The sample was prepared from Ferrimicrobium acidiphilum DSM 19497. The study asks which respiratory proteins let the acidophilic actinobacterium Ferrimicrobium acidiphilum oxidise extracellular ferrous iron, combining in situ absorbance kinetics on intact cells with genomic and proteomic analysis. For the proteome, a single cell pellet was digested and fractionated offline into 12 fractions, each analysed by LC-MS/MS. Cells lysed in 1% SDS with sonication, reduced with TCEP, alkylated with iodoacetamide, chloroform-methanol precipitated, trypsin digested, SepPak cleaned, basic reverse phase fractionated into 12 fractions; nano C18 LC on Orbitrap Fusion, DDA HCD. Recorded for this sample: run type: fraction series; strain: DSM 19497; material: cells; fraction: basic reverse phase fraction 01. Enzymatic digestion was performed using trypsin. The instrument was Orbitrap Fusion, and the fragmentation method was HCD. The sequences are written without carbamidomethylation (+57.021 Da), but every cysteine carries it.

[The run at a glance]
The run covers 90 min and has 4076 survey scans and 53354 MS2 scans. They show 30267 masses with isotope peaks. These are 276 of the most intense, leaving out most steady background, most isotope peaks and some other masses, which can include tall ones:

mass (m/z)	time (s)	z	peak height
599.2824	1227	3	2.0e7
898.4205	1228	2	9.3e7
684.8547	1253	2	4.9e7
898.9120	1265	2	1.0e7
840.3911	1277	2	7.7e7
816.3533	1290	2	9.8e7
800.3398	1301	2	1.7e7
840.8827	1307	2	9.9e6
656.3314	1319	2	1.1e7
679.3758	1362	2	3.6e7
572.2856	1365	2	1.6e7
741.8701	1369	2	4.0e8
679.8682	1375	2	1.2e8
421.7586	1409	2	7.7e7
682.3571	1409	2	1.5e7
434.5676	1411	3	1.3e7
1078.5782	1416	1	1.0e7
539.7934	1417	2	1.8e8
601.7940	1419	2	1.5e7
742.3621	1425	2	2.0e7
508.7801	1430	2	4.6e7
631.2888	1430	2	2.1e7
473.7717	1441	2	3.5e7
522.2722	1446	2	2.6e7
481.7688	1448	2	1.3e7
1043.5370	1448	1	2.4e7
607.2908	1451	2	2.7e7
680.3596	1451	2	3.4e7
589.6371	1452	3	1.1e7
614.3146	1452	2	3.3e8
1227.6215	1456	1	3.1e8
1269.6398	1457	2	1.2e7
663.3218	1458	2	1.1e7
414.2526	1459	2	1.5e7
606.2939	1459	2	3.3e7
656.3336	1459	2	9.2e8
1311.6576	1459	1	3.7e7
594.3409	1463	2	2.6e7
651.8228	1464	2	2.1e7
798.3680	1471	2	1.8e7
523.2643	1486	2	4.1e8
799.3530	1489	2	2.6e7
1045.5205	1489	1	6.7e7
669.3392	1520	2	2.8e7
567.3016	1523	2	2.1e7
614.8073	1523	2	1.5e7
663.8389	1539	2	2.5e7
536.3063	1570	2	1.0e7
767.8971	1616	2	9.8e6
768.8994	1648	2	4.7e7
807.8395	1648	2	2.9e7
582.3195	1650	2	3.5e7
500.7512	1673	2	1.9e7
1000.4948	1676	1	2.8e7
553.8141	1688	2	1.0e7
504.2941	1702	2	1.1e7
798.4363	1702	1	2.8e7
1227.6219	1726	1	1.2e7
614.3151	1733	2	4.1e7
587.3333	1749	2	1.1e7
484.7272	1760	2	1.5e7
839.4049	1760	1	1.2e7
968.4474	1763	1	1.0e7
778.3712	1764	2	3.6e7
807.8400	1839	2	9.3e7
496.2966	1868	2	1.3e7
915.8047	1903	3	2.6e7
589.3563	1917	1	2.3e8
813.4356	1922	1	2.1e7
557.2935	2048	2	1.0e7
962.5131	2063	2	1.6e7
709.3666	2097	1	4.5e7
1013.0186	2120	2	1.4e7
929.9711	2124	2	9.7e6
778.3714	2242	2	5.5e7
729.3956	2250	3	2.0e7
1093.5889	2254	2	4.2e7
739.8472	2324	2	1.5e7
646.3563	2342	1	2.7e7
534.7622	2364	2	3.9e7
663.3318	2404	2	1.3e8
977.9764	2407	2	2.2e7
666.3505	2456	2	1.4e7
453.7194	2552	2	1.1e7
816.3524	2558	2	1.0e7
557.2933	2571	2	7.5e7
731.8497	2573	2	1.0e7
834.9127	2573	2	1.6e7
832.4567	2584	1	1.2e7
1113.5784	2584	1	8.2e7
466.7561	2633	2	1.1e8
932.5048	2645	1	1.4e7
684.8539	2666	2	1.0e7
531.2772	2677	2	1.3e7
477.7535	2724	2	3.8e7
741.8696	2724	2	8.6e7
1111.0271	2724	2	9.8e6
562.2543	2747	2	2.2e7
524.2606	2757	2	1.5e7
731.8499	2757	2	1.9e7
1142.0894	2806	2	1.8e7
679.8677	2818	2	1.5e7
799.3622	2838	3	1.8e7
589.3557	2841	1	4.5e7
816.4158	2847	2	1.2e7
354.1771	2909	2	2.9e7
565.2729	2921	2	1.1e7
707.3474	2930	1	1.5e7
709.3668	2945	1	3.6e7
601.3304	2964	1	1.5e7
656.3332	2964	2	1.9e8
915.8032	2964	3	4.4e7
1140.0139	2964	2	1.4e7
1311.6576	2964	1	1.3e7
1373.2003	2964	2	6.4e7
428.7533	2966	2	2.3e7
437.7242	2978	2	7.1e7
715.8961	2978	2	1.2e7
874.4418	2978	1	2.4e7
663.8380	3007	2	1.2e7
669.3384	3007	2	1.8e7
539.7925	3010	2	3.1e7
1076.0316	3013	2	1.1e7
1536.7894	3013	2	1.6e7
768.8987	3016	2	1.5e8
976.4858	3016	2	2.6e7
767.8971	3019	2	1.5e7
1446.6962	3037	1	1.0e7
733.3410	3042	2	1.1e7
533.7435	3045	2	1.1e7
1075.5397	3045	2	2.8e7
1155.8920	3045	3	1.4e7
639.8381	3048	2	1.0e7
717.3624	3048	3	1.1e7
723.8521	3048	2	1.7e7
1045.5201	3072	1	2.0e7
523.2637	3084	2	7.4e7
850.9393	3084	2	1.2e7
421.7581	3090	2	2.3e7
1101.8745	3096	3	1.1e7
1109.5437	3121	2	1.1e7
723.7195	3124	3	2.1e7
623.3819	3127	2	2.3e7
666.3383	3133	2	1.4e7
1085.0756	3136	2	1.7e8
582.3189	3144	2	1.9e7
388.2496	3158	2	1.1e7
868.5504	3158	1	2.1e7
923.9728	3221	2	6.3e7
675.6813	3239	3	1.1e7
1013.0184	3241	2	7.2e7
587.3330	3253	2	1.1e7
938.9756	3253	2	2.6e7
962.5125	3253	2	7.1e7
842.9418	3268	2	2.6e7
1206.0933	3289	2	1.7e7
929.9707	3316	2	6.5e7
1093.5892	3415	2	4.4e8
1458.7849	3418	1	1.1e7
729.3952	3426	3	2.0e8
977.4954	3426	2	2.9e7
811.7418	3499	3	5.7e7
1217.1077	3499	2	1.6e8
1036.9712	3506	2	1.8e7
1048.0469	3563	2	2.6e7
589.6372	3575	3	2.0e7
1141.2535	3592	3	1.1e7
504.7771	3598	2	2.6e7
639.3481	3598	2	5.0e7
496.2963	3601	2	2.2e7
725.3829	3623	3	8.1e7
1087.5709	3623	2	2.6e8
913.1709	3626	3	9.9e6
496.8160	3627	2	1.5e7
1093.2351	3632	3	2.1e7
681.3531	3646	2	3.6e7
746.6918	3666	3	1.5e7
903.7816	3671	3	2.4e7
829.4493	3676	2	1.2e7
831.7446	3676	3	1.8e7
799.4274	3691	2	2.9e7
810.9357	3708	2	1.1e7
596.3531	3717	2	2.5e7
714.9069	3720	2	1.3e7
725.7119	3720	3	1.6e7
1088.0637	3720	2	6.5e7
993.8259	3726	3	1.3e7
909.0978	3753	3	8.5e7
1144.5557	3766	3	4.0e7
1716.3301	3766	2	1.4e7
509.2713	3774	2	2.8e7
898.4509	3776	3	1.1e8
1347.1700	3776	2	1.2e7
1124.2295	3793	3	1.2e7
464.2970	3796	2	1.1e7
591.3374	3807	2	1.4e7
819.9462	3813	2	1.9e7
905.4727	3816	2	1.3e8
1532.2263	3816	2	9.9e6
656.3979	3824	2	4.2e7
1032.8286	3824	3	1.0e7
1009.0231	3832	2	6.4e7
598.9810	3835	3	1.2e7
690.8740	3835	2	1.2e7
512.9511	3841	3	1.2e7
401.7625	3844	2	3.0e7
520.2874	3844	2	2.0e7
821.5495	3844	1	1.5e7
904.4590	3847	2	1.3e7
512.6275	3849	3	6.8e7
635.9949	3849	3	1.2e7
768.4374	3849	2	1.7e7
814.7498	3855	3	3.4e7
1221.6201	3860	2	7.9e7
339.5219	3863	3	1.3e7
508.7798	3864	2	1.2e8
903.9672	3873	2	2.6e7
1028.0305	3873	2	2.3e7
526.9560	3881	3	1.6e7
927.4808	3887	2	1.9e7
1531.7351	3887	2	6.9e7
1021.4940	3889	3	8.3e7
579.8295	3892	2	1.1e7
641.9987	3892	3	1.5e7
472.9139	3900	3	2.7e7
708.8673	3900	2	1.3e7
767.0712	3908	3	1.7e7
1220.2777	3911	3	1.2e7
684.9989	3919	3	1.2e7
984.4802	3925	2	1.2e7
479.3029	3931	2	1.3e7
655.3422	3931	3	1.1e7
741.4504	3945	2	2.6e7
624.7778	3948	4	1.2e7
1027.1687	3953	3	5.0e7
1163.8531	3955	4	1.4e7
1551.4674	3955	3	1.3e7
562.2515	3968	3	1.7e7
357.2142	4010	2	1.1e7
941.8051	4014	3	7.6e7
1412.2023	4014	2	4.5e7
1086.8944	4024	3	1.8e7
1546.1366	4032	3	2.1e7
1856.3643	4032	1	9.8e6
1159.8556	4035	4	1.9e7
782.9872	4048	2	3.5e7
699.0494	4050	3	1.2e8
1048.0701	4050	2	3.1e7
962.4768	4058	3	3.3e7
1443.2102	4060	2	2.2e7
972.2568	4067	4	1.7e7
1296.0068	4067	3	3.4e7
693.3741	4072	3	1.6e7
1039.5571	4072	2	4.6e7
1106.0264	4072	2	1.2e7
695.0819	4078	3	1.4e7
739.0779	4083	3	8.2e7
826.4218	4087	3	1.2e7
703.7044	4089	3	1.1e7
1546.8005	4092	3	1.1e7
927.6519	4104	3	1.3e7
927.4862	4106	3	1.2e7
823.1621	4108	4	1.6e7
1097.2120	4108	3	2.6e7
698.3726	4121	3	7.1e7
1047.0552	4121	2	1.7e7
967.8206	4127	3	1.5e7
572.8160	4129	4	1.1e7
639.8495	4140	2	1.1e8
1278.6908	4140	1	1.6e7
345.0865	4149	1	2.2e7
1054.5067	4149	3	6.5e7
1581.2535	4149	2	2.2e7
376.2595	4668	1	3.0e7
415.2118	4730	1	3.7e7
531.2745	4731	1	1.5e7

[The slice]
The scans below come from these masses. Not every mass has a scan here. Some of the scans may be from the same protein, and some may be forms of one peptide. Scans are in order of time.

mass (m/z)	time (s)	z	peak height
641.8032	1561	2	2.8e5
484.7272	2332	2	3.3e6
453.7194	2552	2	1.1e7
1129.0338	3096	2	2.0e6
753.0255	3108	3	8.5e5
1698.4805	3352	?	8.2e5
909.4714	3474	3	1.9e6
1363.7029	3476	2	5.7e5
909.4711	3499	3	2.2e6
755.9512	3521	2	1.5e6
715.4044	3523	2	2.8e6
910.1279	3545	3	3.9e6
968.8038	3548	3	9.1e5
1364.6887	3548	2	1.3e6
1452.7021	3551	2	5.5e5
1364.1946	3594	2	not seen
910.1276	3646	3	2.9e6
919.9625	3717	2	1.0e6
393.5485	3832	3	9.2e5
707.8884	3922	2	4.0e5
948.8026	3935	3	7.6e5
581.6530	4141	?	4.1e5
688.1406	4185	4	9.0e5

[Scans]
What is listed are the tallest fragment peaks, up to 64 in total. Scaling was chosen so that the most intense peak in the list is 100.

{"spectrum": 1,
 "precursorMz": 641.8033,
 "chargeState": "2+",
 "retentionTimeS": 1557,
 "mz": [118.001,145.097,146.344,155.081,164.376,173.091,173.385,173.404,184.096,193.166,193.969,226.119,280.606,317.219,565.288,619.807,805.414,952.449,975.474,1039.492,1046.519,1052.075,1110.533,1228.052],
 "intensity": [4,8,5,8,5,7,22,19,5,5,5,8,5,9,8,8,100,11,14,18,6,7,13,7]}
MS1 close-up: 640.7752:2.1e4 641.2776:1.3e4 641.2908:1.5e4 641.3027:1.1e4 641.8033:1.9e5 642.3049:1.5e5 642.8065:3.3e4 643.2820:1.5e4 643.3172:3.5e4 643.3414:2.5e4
Likeliest peptide: ATASM[Oxidation]PEFDGLK [90%]
Source protein: Leucine-specific-binding protein (livK, A0A0D8FQH3)
Identified fragments: 145.10 a2+; 155.08 b2-H2O+; 173.09 b2+; 226.12 b3-H2O+; 317.22 y3+; 805.41 y7+; 952.45 y8+; 1039.49 y9+; 1046.52 y10-CH4SO+; 1110.53 y10+

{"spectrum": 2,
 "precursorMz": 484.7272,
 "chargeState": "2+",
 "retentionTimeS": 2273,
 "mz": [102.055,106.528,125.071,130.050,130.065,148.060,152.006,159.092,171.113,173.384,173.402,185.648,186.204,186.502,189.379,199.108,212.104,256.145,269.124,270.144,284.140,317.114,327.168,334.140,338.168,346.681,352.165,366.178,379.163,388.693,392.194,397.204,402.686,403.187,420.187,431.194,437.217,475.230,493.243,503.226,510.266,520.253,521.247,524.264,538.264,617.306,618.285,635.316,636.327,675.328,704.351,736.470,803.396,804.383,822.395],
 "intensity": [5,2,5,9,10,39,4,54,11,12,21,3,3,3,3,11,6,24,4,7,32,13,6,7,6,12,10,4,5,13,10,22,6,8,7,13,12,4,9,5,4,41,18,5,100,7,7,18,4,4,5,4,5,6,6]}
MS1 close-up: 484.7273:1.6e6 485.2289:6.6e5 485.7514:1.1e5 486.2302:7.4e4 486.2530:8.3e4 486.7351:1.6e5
Likeliest peptide: unassigned

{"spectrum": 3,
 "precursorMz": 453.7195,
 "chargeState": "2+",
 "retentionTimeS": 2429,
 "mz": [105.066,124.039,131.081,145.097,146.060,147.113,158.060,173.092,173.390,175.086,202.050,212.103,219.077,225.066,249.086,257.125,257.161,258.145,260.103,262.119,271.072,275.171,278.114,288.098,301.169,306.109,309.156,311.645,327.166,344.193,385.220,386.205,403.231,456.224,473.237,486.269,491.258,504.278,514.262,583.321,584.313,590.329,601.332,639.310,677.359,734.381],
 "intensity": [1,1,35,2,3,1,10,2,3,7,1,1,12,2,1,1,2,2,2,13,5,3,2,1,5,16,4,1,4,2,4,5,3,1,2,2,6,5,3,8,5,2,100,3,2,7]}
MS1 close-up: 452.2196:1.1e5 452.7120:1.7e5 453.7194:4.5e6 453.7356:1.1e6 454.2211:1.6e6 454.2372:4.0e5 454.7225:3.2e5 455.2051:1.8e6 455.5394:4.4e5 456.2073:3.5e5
Likeliest peptide: unassigned

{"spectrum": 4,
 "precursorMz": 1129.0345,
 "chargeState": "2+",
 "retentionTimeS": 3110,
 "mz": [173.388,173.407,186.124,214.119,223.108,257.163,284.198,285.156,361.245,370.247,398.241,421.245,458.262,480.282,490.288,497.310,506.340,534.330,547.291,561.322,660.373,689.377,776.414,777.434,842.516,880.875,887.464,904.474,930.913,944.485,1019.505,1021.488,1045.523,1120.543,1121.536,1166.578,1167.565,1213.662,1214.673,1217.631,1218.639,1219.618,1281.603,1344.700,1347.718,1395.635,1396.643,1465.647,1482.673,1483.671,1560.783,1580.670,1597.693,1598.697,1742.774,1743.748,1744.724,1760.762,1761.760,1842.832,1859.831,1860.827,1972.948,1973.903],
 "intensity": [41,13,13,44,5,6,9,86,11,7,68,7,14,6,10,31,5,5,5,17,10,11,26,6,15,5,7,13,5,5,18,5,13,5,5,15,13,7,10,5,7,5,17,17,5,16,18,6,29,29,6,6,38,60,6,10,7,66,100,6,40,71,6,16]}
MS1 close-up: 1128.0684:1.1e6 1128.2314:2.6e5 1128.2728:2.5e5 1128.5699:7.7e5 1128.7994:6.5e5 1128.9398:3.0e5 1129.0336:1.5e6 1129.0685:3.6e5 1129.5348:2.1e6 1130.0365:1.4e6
Likeliest peptide: NVAIVYDSNDFDQSQAETLK [99%]
Source protein: Leucine-specific-binding protein (livK, A0A0D8FQH3)
Identified fragments: 186.12 a2+; 214.12 b2+; 257.16 a3+; 284.20 VAI internal; 285.16 b3+; 361.25 y3+; 370.25 a4+; 398.24 b4+; 480.28 b5-NH3+; 490.29 y4+; 497.31 b5+; 561.32 y5+; 660.37 b6+; 689.38 y6+; 776.41 y7+; 880.88 y15++; 904.47 y8+; 1019.51 y9+; 1166.58 y10+; 1281.60 y11+; 1395.64 y12+; 1396.64 y12+ 13C; 1465.65 y13-NH3+; 1482.67 y13+; 1483.67 y13+ 13C; 1580.67 y14-NH3+; 1597.69 y14+; 1598.70 y14+ 13C; 1743.75 y15-NH3+; 1760.76 y15+; 1761.76 y15+ 13C; 1859.83 y16+; 1860.83 y16+ 13C

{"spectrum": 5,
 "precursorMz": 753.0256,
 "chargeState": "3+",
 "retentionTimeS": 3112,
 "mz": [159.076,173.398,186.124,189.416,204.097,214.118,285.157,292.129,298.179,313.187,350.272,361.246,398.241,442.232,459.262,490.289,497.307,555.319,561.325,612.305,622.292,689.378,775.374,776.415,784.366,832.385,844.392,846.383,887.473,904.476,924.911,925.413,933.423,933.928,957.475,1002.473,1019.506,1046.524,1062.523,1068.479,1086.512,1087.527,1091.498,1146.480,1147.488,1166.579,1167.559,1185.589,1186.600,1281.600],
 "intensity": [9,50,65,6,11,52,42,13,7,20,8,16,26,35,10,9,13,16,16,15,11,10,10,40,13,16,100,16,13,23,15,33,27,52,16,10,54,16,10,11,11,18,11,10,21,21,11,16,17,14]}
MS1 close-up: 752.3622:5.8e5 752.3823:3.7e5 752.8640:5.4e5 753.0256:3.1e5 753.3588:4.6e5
The same neutral mass as scan 4, in a different charge state and at about the same time. Recurring here: that scan's y4+, y5+, y6+, y7+, y8+, y9+, y10+ and y11+.
Likeliest peptide: NVAIVYDSNDFDQSQAETLK [99%]
Source protein: Leucine-specific-binding protein (livK, A0A0D8FQH3)
Identified fragments: 186.12 a2+; 214.12 b2+; 285.16 b3+; 361.25 y3+; 398.24 b4+; 490.29 y4+; 497.31 b5+; 561.33 y5+; 689.38 y6+; 776.42 y7+; 904.48 y8+; 1002.47 y9-NH3+; 1019.51 y9+; 1091.50 b10+; 1166.58 y10+; 1281.60 y11+

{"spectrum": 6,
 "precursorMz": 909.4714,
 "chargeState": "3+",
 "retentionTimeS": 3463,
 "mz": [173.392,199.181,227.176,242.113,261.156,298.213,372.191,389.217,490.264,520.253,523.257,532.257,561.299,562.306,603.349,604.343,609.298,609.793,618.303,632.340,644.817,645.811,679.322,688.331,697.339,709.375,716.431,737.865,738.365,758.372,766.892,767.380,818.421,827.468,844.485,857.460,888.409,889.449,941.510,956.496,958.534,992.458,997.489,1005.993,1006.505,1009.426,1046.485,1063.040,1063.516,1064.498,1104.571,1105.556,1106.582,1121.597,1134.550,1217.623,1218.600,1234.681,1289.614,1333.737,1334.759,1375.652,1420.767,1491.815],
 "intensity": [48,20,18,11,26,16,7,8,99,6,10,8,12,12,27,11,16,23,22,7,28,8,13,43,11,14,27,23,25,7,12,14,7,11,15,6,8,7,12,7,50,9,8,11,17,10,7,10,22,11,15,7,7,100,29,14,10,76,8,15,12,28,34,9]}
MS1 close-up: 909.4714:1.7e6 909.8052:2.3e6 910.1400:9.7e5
Likeliest peptide: LIAYNDQSSAATASVLYNQLITQNK [99%]
Source protein: Leucine-specific-binding protein (livK, A0A0D8FQH3)
Identified fragments: 199.18 a2+; 227.18 b2+; 261.16 y2+; 298.21 b3+; 372.19 y3-NH3+; 389.22 y3+; 490.26 y4+; 561.30 y9++; 603.35 y5+; 716.43 y6+; 827.47 y7-NH3+; 844.49 y7+; 888.41 b8-NH3+; 941.51 y8-NH3+; 958.53 y8+; 992.46 b9+; 1046.49 b10-NH3+; 1063.52 b10+; 1104.57 y9-NH3+; 1121.60 y9+; 1134.55 b11+; 1234.68 y10+; 1289.61 b13-NH3+; 1333.74 y11+; 1375.65 b14-H2O+; 1420.77 y12+; 1491.82 y13+

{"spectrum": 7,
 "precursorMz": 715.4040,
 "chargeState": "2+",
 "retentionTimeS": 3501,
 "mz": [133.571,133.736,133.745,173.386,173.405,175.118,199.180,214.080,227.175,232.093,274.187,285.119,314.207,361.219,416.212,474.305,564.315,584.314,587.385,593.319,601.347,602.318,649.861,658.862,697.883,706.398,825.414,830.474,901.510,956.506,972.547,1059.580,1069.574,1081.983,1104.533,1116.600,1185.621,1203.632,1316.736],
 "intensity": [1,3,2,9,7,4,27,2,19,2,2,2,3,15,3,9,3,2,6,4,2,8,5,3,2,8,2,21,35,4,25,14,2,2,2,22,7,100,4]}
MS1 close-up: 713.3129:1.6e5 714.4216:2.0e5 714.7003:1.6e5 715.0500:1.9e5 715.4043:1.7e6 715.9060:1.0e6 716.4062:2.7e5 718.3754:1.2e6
Likeliest peptide: ILSGSAADQLLSVR [99%]
Source protein: DNA polymerase III subunit beta (dnaN, A0A0D8FT37)
Identified fragments: 175.12 y1+; 199.18 a2+; 214.08 SGS-H2O internal; 227.18 b2+; 232.09 SGS internal; 274.19 y2+; 314.21 b3+; 361.22 y3+; 474.31 y4+; 587.39 y5+; 593.32 y12-H2O++; 602.32 y12++; 649.86 y13-H2O++; 658.86 y13++; 706.40 prec-H2O++; 825.41 b9-H2O+; 830.47 y7+; 901.51 y8+; 956.51 b10+; 972.55 y9+; 1059.58 y10+; 1116.60 y11+; 1185.62 y12-H2O+; 1203.63 y12+

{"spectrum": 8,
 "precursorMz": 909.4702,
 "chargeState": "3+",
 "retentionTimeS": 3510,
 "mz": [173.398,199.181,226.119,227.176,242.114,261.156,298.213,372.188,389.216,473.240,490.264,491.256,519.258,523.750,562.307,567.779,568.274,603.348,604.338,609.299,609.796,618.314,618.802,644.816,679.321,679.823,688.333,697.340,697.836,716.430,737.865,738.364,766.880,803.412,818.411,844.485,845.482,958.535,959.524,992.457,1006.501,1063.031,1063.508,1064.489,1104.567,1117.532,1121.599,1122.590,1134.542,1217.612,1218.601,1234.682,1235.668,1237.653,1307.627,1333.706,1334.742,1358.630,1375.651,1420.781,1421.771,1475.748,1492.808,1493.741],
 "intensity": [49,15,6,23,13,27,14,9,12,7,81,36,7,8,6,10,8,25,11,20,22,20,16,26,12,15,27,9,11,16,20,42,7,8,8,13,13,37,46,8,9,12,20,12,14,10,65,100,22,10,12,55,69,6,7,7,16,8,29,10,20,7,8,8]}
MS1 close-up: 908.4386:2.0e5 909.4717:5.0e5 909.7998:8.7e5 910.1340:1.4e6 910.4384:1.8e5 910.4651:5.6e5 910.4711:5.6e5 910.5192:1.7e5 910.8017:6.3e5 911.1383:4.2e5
Same precursor as scan 6. Shared peaks include that scan's y4+, y5+, y6+, y7+, y8+, y9+, y10+ and y12+.
Likeliest peptide: LIAYNDQSSAATASVLYNQLITQNK [99%]
Source protein: Leucine-specific-binding protein (livK, A0A0D8FQH3)
Identified fragments: 199.18 a2+; 227.18 b2+; 261.16 y2+; 298.21 b3+; 372.19 y3-NH3+; 389.22 y3+; 473.24 y4-NH3+; 490.26 y4+; 519.26 LYNQ internal; 603.35 y5+; 716.43 y6+; 818.41 b7+; 844.49 y7+; 845.48 y7+ 13C; 958.54 y8+; 1063.51 b10+; 1104.57 y9-NH3+; 1121.60 y9+; 1134.54 b11+; 1234.68 y10+; 1375.65 b14-H2O+; 1420.78 y12+

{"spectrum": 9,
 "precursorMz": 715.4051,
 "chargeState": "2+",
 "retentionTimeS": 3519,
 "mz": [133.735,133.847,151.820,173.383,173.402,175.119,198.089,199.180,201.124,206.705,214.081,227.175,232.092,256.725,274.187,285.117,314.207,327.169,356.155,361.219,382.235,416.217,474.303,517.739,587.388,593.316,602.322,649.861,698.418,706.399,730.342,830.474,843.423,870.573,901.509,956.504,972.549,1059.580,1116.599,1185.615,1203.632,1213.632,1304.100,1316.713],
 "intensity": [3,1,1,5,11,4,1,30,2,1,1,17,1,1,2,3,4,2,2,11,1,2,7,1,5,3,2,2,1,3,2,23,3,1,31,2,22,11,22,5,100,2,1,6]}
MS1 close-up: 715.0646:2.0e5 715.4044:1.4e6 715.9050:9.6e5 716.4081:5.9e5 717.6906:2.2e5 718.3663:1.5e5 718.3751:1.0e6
Same precursor as scan 7 and at about the same time. Shared peaks include scan 7's y5+, y7+, y8+, y9+, y10+, y11+, y12+ and y12++.
Likeliest peptide: ILSGSAADQLLSVR [99%]
Source protein: DNA polymerase III subunit beta (dnaN, A0A0D8FT37)
Identified fragments: 175.12 y1+; 199.18 a2+; 201.12 LS internal; 214.08 SGS-H2O internal; 227.18 b2+; 232.09 SGS internal; 274.19 y2+; 314.21 b3+; 361.22 y3+; 474.30 y4+; 587.39 y5+; 593.32 y12-H2O++; 602.32 y12++; 649.86 y13-H2O++; 698.42 y6-NH3+; 706.40 prec-H2O++; 830.47 y7+; 843.42 b9+; 901.51 y8+; 956.50 b10+; 972.55 y9+; 1059.58 y10+; 1116.60 y11+; 1185.62 y12-H2O+; 1203.63 y12+; 1316.71 y13+

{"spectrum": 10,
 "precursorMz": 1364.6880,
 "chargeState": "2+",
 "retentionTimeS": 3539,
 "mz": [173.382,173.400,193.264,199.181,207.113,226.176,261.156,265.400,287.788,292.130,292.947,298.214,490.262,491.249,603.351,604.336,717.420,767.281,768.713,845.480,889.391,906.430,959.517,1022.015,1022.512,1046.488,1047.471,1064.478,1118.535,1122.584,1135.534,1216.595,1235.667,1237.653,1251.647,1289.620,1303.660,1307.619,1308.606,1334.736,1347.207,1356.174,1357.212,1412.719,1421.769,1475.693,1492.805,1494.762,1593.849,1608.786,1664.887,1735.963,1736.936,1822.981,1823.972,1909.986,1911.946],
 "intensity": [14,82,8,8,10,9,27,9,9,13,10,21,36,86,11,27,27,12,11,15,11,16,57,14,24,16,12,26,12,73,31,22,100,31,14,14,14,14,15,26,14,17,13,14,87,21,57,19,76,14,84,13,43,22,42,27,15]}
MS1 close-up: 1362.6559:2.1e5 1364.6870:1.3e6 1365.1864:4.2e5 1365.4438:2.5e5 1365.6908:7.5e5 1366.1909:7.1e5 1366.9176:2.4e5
Likeliest peptide: LIAYN[Deamidated]DQSSAATASVLYNQLITQ[Deamidated]NK [65%] / LIAYNDQ[Deamidated]SSAATASVLYNQLITQ[Deamidated]NK [25%]
Same sequence; the site is what is uncertain.
Source protein: Leucine-specific-binding protein (livK, A0A0D8FQH3)
Identified fragments for the leading candidate: 199.18 a2+; 261.16 y2+; 298.21 b3+; 491.25 y4+; 604.34 y5+; 717.42 y6+; 845.48 y7+; 889.39 b8-NH3+; 906.43 b8+; 959.52 y8+; 1046.49 b10-H2O+; 1047.47 b10-NH3+; 1064.48 b10+; 1122.58 y9+; 1135.53 b11+; 1235.67 y10+; 1289.62 b13-H2O+; 1307.62 b13+; 1334.74 y11+; 1356.17 prec-NH3++; 1421.77 y12+; 1475.69 b15-H2O+; 1492.81 y13+; 1593.85 y14+; 1664.89 y15+; 1822.98 y17+; 1823.97 y17+ 13C; 1909.99 y18+

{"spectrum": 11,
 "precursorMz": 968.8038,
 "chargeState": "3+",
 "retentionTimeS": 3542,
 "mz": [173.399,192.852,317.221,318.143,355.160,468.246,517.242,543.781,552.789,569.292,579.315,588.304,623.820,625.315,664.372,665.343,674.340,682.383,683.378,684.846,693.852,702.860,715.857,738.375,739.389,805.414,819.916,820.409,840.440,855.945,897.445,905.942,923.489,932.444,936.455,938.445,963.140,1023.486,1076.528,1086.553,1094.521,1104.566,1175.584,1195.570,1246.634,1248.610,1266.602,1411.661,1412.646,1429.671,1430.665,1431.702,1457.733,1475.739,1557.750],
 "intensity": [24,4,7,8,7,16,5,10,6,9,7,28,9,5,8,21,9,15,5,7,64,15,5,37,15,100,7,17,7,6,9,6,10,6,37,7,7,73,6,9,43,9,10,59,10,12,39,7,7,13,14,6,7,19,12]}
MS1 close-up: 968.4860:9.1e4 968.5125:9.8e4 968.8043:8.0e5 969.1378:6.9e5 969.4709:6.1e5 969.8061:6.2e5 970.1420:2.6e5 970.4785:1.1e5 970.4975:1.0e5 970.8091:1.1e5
Likeliest peptide: APADITIGTTYAATGAYATASMPEFDGLK [90%] / PAADITIGTTYAATGAYATASMPEFDGLK [10%]
The peaks leave doubt about the order of one residue pair.
Source protein: Leucine-specific-binding protein (livK, A0A0D8FQH3)
Identified fragments for the leading candidate: 317.22 y3+; 355.16 b4+; 468.25 b5+; 569.29 b6+; 579.32 y5+; 664.37 b7-H2O+; 682.38 b7+; 739.39 b8+; 805.41 y7+; 840.44 b9+; 923.49 b10-H2O+; 936.46 y8+; 963.14 prec-NH3+++; 1023.49 y9+; 1076.53 y10-H2O+; 1086.55 b11-H2O+; 1094.52 y10+; 1104.57 b11+; 1175.58 b12+; 1195.57 y11+; 1246.63 b13+; 1248.61 y12-H2O+; 1266.60 y12+; 1411.66 y13-H2O+; 1412.65 y13-NH3+; 1429.67 y13+; 1430.67 y13+ 13C; 1457.73 b16-H2O+; 1475.74 b16+; 1557.75 y15+

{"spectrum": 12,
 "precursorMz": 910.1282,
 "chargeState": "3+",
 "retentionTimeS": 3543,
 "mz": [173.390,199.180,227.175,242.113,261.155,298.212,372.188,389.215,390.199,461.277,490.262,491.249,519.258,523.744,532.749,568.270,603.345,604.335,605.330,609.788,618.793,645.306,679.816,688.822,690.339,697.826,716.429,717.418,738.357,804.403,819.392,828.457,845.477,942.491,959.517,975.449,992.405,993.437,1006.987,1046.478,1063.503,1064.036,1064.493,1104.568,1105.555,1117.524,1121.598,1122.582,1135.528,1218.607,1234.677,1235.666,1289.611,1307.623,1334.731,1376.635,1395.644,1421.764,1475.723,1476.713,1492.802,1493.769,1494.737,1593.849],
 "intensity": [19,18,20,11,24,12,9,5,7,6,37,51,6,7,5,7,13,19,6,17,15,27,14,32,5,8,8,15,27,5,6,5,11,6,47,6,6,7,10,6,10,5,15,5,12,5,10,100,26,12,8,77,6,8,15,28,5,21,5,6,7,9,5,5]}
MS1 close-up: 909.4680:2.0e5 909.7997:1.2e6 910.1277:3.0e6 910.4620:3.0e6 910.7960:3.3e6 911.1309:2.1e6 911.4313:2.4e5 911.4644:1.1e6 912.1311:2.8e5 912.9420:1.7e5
Likeliest peptide: LIAYNDQ[Deamidated]SSAATASVLYNQ[Deamidated]LITQNK [50%] / LIAYNDQ[Deamidated]SSAATASVLYNQLITQ[Deamidated]NK [35%] / LIAYN[Deamidated]DQSSAATASVLYNQ[Deamidated]LITQNK [5%]
Same sequence; the site is what is uncertain.
Source protein: Leucine-specific-binding protein (livK, A0A0D8FQH3)
Identified fragments for the leading candidate: 199.18 a2+; 227.18 b2+; 261.16 y2+; 298.21 b3+; 372.19 y3-NH3+; 389.22 y3+; 461.28 b4+; 490.26 y4+; 603.35 y5+; 690.34 b6+; 716.43 y6+; 819.39 b7+; 828.46 y7-NH3+; 845.48 y7+; 942.49 y8-NH3+; 959.52 y8+; 975.45 b9-H2O+; 1046.48 b10-H2O+; 1064.49 b10+; 1104.57 y9-H2O+; 1105.56 y9-NH3+; 1117.52 b11-H2O+; 1122.58 y9+; 1135.53 b11+; 1235.67 y10+; 1289.61 b13-H2O+; 1307.62 b13+; 1334.73 y11+; 1376.64 b14-H2O+; 1421.76 y12+; 1492.80 y13+; 1593.85 y14+

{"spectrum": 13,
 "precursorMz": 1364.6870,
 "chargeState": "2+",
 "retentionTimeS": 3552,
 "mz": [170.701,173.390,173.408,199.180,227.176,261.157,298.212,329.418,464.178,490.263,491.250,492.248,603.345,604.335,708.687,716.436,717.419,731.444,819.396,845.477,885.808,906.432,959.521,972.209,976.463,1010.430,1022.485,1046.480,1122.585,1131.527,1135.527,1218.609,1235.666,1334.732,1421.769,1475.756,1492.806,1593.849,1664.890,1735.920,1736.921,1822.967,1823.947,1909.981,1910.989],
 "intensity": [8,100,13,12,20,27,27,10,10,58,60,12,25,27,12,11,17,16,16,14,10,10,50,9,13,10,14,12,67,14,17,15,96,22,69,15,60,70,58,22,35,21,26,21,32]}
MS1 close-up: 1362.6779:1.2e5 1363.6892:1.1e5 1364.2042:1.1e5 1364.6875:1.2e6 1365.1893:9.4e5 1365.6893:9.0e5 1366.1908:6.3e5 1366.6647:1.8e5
Likeliest peptide: LIAYN[Deamidated]DQSSAATASVLYNQLITQ[Deamidated]NK [40%] / LIAYNDQ[Deamidated]SSAATASVLYNQLITQ[Deamidated]NK [30%] / LIAYN[Deamidated]DQSSAATASVLYNQ[Deamidated]LITQNK [10%] / LIAYNDQ[Deamidated]SSAATASVLYNQ[Deamidated]LITQNK [10%]
Same sequence; the site is what is uncertain.
Source protein: Leucine-specific-binding protein (livK, A0A0D8FQH3)
Identified fragments for the leading candidate: 199.18 a2+; 227.18 b2+; 261.16 y2+; 298.21 b3+; 491.25 y4+; 604.34 y5+; 717.42 y6+; 819.40 b7+; 845.48 y7+; 906.43 b8+; 959.52 y8+; 1046.48 b10-H2O+; 1122.59 y9+; 1135.53 b11+; 1235.67 y10+; 1334.73 y11+; 1421.77 y12+; 1475.76 y13-NH3+; 1492.81 y13+; 1593.85 y14+; 1664.89 y15+; 1735.92 y16+; 1736.92 y16+ 13C; 1822.97 y17+; 1909.98 y18+; 1910.99 y18+ 13C

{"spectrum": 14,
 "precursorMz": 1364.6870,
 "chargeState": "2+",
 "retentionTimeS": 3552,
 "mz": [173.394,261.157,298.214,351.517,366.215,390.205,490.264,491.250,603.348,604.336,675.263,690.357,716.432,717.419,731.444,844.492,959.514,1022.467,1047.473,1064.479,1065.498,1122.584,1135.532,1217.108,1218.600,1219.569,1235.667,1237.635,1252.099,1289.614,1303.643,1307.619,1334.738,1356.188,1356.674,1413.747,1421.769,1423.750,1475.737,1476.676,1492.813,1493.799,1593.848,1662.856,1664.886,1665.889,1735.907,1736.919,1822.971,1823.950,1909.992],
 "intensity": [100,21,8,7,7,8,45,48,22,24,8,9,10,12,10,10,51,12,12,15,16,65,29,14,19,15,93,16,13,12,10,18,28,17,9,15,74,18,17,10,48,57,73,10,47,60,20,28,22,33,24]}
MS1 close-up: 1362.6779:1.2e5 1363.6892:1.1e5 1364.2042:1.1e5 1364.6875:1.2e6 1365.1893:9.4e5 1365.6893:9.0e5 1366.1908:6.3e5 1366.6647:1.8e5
Likeliest peptide: LIAYNDQ[Deamidated]SSAATASVLYNQLITQ[Deamidated]NK [35%] / LIAYNDQ[Deamidated]SSAATASVLYN[Deamidated]QLITQNK [35%] / LIAYN[Deamidated]DQSSAATASVLYNQLITQ[Deamidated]NK [10%] / LIAYN[Deamidated]DQSSAATASVLYN[Deamidated]QLITQNK [10%]
Same sequence; the site is what is uncertain.
Source protein: Leucine-specific-binding protein (livK, A0A0D8FQH3)
Identified fragments for the leading candidate: 261.16 y2+; 298.21 b3+; 390.21 y3+; 491.25 y4+; 604.34 y5+; 690.36 b6+; 717.42 y6+; 959.51 y8+; 1047.47 b10-NH3+; 1064.48 b10+; 1122.58 y9+; 1135.53 b11+; 1219.57 b12-NH3+; 1235.67 y10+; 1289.61 b13-H2O+; 1307.62 b13+; 1334.74 y11+; 1356.19 prec-NH3++; 1421.77 y12+; 1476.68 b15-NH3+; 1492.81 y13+; 1593.85 y14+; 1664.89 y15+; 1665.89 y15+ 13C; 1735.91 y16+; 1736.92 y16+ 13C; 1822.97 y17+; 1909.99 y18+

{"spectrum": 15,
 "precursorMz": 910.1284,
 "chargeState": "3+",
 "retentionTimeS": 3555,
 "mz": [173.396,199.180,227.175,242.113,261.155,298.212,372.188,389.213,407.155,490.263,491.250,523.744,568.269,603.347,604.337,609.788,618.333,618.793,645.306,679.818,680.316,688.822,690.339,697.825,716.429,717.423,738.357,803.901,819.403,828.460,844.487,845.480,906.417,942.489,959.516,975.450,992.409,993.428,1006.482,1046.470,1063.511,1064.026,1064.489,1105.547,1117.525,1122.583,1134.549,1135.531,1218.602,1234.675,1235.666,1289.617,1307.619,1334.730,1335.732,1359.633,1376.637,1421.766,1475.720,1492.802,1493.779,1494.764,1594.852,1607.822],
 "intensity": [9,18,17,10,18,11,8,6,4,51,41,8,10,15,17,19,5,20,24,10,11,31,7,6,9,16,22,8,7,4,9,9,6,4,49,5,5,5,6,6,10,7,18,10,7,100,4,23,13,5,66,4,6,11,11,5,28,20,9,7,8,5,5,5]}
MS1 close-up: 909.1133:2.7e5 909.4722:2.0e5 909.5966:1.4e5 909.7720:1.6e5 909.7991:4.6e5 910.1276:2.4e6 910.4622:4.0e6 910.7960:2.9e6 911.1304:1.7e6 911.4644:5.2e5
Relative to scan 6, the neutral mass is about 1.97 Da heavier. Shared peaks include that scan's b2+, b3+, y2+, y3+, y4+, y5+ and y6+.
Likeliest peptide: LIAYNDQ[Deamidated]SSAATASVLYNQ[Deamidated]LITQNK [60%] / LIAYNDQ[Deamidated]SSAATASVLYN[Deamidated]QLITQNK [20%] / LIAYN[Deamidated]DQSSAATASVLYNQ[Deamidated]LITQNK [10%]
Same sequence; the site is what is uncertain.
Source protein: Leucine-specific-binding protein (livK, A0A0D8FQH3)
Identified fragments for the leading candidate: 199.18 a2+; 227.18 b2+; 261.16 y2+; 298.21 b3+; 372.19 y3-NH3+; 389.21 y3+; 407.16 YNQ[Deamidated] internal; 490.26 y4+; 603.35 y5+; 618.33 y10++; 690.34 b6+; 716.43 y6+; 828.46 y7-NH3+; 845.48 y7+; 906.42 b8+; 942.49 y8-NH3+; 959.52 y8+; 975.45 b9-H2O+; 1046.47 b10-H2O+; 1064.49 b10+; 1105.55 y9-NH3+; 1117.53 b11-H2O+; 1122.58 y9+; 1134.55 y21++; 1135.53 b11+; 1235.67 y10+; 1289.62 b13-H2O+; 1307.62 b13+; 1334.73 y11+; 1335.73 y11+ 13C; 1376.64 b14-H2O+; 1421.77 y12+; 1475.72 b15-H2O+; 1492.80 y13+

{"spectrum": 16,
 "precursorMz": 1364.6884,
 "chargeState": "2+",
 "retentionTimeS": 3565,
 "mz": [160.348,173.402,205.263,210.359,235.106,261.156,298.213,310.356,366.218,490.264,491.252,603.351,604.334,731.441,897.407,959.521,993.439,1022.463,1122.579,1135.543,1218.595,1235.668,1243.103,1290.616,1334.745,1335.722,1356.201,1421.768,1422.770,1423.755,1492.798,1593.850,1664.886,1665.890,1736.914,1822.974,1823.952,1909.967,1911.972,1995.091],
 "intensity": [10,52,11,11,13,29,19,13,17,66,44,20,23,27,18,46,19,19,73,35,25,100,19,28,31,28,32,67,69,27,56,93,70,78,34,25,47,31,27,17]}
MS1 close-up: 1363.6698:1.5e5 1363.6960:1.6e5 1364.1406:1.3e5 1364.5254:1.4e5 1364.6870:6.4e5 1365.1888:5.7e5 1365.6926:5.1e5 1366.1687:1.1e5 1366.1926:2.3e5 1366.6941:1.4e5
Likeliest peptide: LIAYN[Deamidated]DQSSAATASVLYNQ[Deamidated]LITQNK [20%] / LIAYNDQ[Deamidated]SSAATASVLYNQ[Deamidated]LITQNK [15%] / LIAYN[Deamidated]DQSSAATASVLYNQLITQ[Deamidated]NK [15%] / LIAYN[Deamidated]DQSSAATASVLYN[Deamidated]QLITQNK [15%]
Same sequence; the site is what is uncertain.
Source protein: Leucine-specific-binding protein (livK, A0A0D8FQH3), if the peptide is right
Identified fragments for the leading candidate: 235.11 AY internal; 261.16 y2+; 298.21 b3+; 490.26 y4+; 603.35 y5+; 959.52 y8+; 993.44 b9+; 1122.58 y9+; 1135.54 b11+; 1235.67 y10+; 1243.10 y23-NH3++; 1334.75 y11+; 1356.20 prec-NH3++; 1421.77 y12+; 1422.77 y12+ 13C; 1492.80 y13+; 1593.85 y14+; 1664.89 y15+; 1665.89 y15+ 13C; 1822.97 y17+; 1909.97 y18+

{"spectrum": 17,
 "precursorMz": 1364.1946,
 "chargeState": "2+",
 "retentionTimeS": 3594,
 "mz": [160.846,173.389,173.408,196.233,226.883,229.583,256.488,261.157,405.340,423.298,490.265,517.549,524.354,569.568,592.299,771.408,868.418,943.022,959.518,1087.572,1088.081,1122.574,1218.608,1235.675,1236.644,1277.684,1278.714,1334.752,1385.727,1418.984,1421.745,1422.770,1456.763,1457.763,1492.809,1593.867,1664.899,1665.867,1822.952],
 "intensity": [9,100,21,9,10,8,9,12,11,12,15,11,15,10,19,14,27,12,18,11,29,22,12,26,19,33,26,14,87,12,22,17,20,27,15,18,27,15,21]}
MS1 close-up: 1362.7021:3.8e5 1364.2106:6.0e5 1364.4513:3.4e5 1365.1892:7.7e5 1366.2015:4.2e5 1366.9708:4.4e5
Likeliest peptide: LIAYNDQSSAATASVLYNQ[Deamidated]LITQNK [50%] / LIAYNDQSSAATASVLYN[Deamidated]QLITQNK [35%]
Same sequence; the site is what is uncertain.
Source protein: Leucine-specific-binding protein (livK, A0A0D8FQH3)
Identified fragments for the leading candidate: 261.16 y2+; 490.27 y4+; 959.52 y8+; 1122.57 y9+; 1235.68 y10+; 1334.75 y11+; 1421.75 y12+; 1492.81 y13+; 1593.87 y14+; 1664.90 y15+; 1822.95 y17+

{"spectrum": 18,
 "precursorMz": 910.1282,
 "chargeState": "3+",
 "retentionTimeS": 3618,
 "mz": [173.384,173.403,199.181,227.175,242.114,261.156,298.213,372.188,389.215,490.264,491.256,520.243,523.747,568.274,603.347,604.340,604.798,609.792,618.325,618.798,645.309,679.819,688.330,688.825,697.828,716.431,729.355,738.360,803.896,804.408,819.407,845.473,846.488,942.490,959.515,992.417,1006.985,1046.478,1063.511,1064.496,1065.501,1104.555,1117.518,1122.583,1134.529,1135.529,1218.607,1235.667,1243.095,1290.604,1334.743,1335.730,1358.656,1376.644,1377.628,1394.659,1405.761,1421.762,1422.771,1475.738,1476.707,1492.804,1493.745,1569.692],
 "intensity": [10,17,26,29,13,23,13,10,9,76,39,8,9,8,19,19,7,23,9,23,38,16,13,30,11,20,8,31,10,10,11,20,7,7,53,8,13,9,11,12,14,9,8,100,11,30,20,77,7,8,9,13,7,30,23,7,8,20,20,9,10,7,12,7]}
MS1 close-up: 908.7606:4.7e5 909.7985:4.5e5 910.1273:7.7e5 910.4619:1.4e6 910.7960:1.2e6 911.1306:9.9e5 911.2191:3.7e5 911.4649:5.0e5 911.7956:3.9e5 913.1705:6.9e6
Likeliest peptide: LIAYNDQ[Deamidated]SSAATASVLYNQ[Deamidated]LITQNK [45%] / LIAYN[Deamidated]DQSSAATASVLYNQ[Deamidated]LITQNK [45%]
Same sequence; the site is what is uncertain.
Source protein: Leucine-specific-binding protein (livK, A0A0D8FQH3)
Identified fragments for the leading candidate: 199.18 a2+; 227.18 b2+; 261.16 y2+; 298.21 b3+; 372.19 y3-NH3+; 389.22 y3+; 490.26 y4+; 520.24 LYNQ[Deamidated] internal; 603.35 y5+; 716.43 y6+; 845.47 y7+; 942.49 y8-NH3+; 959.52 y8+; 1046.48 b10-H2O+; 1064.50 b10+; 1065.50 b10+ 13C; 1117.52 b11-H2O+; 1122.58 y9+; 1135.53 b11+; 1235.67 y10+; 1243.10 y23-NH3++; 1334.74 y11+; 1376.64 b14-H2O+; 1377.63 b14-NH3+; 1394.66 b14+; 1421.76 y12+; 1422.77 y12+ 13C; 1492.80 y13+

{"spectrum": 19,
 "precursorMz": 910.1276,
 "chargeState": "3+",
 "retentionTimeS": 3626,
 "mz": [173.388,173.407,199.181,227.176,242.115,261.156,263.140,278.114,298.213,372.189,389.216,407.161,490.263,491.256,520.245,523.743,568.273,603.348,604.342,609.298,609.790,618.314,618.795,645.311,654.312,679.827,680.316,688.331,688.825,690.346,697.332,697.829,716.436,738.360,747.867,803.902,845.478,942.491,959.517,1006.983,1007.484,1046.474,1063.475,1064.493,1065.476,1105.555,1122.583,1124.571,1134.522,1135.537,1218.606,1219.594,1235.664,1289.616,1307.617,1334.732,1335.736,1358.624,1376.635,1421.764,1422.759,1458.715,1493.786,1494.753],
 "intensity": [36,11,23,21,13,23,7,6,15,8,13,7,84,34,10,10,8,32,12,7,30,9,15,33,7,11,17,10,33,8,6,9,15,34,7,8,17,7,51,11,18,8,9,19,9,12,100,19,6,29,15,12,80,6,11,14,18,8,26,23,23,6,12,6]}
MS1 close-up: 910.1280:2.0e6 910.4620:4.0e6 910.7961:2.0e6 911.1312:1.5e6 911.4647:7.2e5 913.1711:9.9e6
Against scan 6, this peptide measures about 1.97 Da heavier. Recurring here: that scan's b2+, b3+, y2+, y3+, y4+, y5+ and y6+.
Likeliest peptide: LIAYNDQ[Deamidated]SSAATASVLYNQ[Deamidated]LITQNK [85%] / LIAYN[Deamidated]DQSSAATASVLYNQ[Deamidated]LITQNK [5%]
Same sequence; the site is what is uncertain.
Source protein: Leucine-specific-binding protein (livK, A0A0D8FQH3)
Identified fragments for the leading candidate: 199.18 a2+; 227.18 b2+; 261.16 y2+; 278.11 YN internal; 298.21 b3+; 372.19 y3-NH3+; 389.22 y3+; 490.26 y4+; 520.25 LYNQ[Deamidated] internal; 603.35 y5+; 690.35 b6+; 716.44 y6+; 845.48 y7+; 942.49 y8-NH3+; 959.52 y8+; 1046.47 b10-H2O+; 1064.49 b10+; 1105.56 y9-NH3+; 1122.58 y9+; 1135.54 b11+; 1235.66 y10+; 1289.62 b13-H2O+; 1307.62 b13+; 1334.73 y11+; 1335.74 y11+ 13C; 1376.64 b14-H2O+; 1421.76 y12+; 1422.76 y12+ 13C

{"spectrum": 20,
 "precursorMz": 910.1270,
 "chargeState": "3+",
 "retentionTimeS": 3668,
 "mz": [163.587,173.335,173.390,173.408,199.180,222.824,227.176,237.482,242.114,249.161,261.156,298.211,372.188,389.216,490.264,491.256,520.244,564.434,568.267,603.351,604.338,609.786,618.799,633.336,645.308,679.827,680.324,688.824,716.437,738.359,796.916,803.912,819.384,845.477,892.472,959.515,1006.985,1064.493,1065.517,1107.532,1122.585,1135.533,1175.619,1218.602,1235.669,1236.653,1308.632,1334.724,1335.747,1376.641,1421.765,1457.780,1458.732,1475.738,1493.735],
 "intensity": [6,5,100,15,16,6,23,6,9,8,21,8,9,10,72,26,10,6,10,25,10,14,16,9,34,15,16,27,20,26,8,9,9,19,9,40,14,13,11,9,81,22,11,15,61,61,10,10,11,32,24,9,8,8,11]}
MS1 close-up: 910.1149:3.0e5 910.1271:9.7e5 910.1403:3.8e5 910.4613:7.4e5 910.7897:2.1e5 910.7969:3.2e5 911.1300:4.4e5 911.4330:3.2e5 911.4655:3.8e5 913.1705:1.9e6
Likeliest peptide: LIAYNDQ[Deamidated]SSAATASVLYNQ[Deamidated]LITQNK [50%] / LIAYN[Deamidated]DQSSAATASVLYNQ[Deamidated]LITQNK [45%]
Same sequence; the site is what is uncertain.
Source protein: Leucine-specific-binding protein (livK, A0A0D8FQH3)
Identified fragments for the leading candidate: 199.18 a2+; 227.18 b2+; 261.16 y2+; 298.21 b3+; 372.19 y3-NH3+; 389.22 y3+; 490.26 y4+; 520.24 LYNQ[Deamidated] internal; 603.35 y5+; 716.44 y6+; 819.38 b7+; 845.48 y7+; 959.52 y8+; 1064.49 b10+; 1107.53 a11+; 1122.59 y9+; 1135.53 b11+; 1235.67 y10+; 1334.72 y11+; 1376.64 b14-H2O+; 1421.77 y12+; 1493.74 b15+

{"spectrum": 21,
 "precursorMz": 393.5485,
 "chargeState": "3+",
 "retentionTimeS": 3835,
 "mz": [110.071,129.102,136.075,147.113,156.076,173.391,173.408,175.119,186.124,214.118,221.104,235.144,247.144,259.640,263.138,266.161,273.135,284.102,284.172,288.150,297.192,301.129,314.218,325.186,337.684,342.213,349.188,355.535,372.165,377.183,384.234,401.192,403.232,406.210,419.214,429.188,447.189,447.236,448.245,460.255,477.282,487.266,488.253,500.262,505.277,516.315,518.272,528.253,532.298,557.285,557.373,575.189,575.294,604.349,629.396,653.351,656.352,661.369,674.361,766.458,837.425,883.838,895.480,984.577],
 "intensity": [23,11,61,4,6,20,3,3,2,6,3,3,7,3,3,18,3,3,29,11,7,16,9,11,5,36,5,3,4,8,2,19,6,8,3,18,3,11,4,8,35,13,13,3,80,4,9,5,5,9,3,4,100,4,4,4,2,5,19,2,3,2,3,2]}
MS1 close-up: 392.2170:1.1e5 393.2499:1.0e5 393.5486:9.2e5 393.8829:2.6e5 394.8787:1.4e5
Likeliest peptide: KGGVYVGAYHK [99%]
Source protein: Leucine-specific-binding protein (livK, A0A0D8FQH3)
Identified fragments: 110.07 imm. H; 129.10 y1-H2O+; 136.08 imm. Y; 147.11 y1+; 186.12 b2+; 214.12 GGV internal; 235.14 VY-CO internal; 259.64 y4++; 263.14 VY internal; 266.16 y2-H2O+; 273.14 YH-CO internal; 284.17 y2+; 288.15 y5++; 301.13 YH internal; 314.22 a4+; 325.19 b4-NH3+; 337.68 y6++; 342.21 b4+; 372.17 AYH internal; 377.18 GGVY internal; 419.21 y7++; 429.19 GAYH internal; 447.24 y3+; 477.28 a5+; 487.27 b5-H2O+; 488.25 b5-NH3+; 500.26 y4-H2O+; 505.28 b5+; 518.27 y4+; 575.29 y5+; 604.35 b6+; 661.37 b7+; 674.36 y6+; 837.43 y7+
Probably co-isolated: LPAEHLLVER [z=3] - 175.12 y1+; 403.23 y3+; 516.32 y4+; 629.40 y5+; 766.46 y6+

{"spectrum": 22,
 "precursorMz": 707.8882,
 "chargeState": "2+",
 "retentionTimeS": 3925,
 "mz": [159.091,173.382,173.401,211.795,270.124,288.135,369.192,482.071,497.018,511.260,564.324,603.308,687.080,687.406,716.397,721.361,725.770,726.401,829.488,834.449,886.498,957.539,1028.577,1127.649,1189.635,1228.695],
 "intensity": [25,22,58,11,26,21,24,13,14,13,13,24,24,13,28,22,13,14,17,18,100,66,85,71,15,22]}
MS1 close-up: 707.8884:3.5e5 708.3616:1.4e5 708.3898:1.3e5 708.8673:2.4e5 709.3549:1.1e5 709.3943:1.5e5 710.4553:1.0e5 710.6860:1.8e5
Likeliest peptide: WTVAAGLLEIEGR [99%]
Source protein: DNA polymerase III subunit beta (dnaN, A0A0D8FT37)
Identified fragments: 159.09 imm. W; 270.12 b2-H2O+; 288.14 b2+; 369.19 b3-H2O+; 511.26 b5-H2O+; 564.32 y11++; 603.31 y5+; 716.40 y6+; 829.49 y7+; 886.50 y8+; 957.54 y9+; 1028.58 y10+; 1127.65 y11+; 1228.70 y12+

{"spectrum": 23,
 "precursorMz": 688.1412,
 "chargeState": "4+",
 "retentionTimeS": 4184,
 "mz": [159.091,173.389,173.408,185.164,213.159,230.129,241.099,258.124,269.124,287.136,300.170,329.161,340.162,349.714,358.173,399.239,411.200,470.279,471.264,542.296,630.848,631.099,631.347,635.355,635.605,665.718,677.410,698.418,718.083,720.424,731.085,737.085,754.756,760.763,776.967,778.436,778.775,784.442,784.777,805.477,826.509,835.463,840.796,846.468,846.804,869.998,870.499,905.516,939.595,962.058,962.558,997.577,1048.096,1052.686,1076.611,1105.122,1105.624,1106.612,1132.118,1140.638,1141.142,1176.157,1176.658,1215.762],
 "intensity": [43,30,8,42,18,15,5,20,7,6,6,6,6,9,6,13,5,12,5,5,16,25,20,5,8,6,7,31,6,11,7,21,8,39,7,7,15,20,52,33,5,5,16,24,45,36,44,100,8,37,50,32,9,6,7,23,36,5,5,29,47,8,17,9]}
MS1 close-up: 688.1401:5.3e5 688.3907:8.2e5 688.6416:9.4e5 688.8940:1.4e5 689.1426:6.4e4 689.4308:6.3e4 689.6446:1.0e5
Likeliest peptide: VLWAAGGTAIAEGISHYILKPLIAER [99%]
Source protein: Undecaprenyl-diphosphatase BcrC (bcrC, A0A0D8FUM3)
Identified fragments: 159.09 imm. W; 185.16 a2+; 213.16 b2+; 230.13 WA-CO internal; 258.12 WA internal; 287.14 y2-NH3+; 300.17 LW internal; 329.16 WAA internal; 349.71 y6++; 358.17 y3-NH3+; 399.24 b3+; 470.28 b4+; 698.42 y6+; 718.08 y20+++; 720.42 y12++; 737.09 y21+++; 754.76 b22+++; 760.76 y22+++; 776.97 y13++; 784.44 y23+++; 784.78 y23+++ 13C; 805.48 y14++; 826.51 y7+; 846.47 y24+++; 846.80 y24+++ 13C; 870.00 y15++; 870.50 y15++ 13C; 905.52 y16++; 939.60 y8+; 962.06 y17++; 962.56 y17++ 13C; 997.58 y18++; 1048.10 y19++; 1052.69 y9+; 1076.61 y20++; 1105.12 y21++; 1105.62 y21++ 13C; 1132.12 y22-NH3++; 1140.64 y22++; 1141.14 y22++ 13C; 1176.16 y23++; 1176.66 y23++ 13C

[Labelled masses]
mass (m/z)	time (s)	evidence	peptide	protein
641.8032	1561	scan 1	ATASM[Oxidation]PEFDGLK	livK
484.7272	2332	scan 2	unknown	-
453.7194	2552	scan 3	unknown	-
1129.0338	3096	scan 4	NVAIVYDSNDFDQSQAETLK	livK
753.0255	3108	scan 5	NVAIVYDSNDFDQSQAETLK	livK
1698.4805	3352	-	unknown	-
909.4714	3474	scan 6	LIAYNDQSSAATASVLYNQLITQNK	livK
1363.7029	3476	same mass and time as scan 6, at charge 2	LIAYNDQSSAATASVLYNQLITQNK	livK
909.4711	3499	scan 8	LIAYNDQSSAATASVLYNQLITQNK	livK
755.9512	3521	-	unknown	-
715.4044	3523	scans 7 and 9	ILSGSAADQLLSVR	dnaN
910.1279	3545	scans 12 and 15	LIAYNDQ[Deamidated]SSAATASVLYNQ[Deamidated]LITQNK (site uncertain)	livK
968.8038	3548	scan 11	APADITIGTTYAATGAYATASMPEFDGLK	livK
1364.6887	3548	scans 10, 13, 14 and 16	LIAYN[Deamidated]DQSSAATASVLYNQLITQ[Deamidated]NK (site uncertain)	livK
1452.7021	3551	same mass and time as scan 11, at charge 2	APADITIGTTYAATGAYATASMPEFDGLK	livK
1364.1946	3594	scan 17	LIAYNDQSSAATASVLYNQ[Deamidated]LITQNK (site uncertain)	livK
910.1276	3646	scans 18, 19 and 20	LIAYNDQ[Deamidated]SSAATASVLYNQ[Deamidated]LITQNK (site uncertain)	livK
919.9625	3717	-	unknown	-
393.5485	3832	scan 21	KGGVYVGAYHK	livK
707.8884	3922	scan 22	WTVAAGLLEIEGR	dnaN
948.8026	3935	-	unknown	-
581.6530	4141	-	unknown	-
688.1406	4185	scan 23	VLWAAGGTAIAEGISHYILKPLIAER	bcrC

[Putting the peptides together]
- Scans 1, 4, 5, 6, 8, 10, 11, 12, 13, 14, 15, 17, 18, 19, 20 and 21: 5 peptides of Leucine-specific-binding protein (livK, A0A0D8FQH3). These scans cover residues 39-67, 76-86, 92-116 and 187-206 of its 421 residues. Scan 16 may belong here too.
- Scans 7, 9 and 22: 2 peptides of DNA polymerase III subunit beta (dnaN, A0A0D8FT37). These scans cover residues 32-44 and 203-216 of its 368 residues.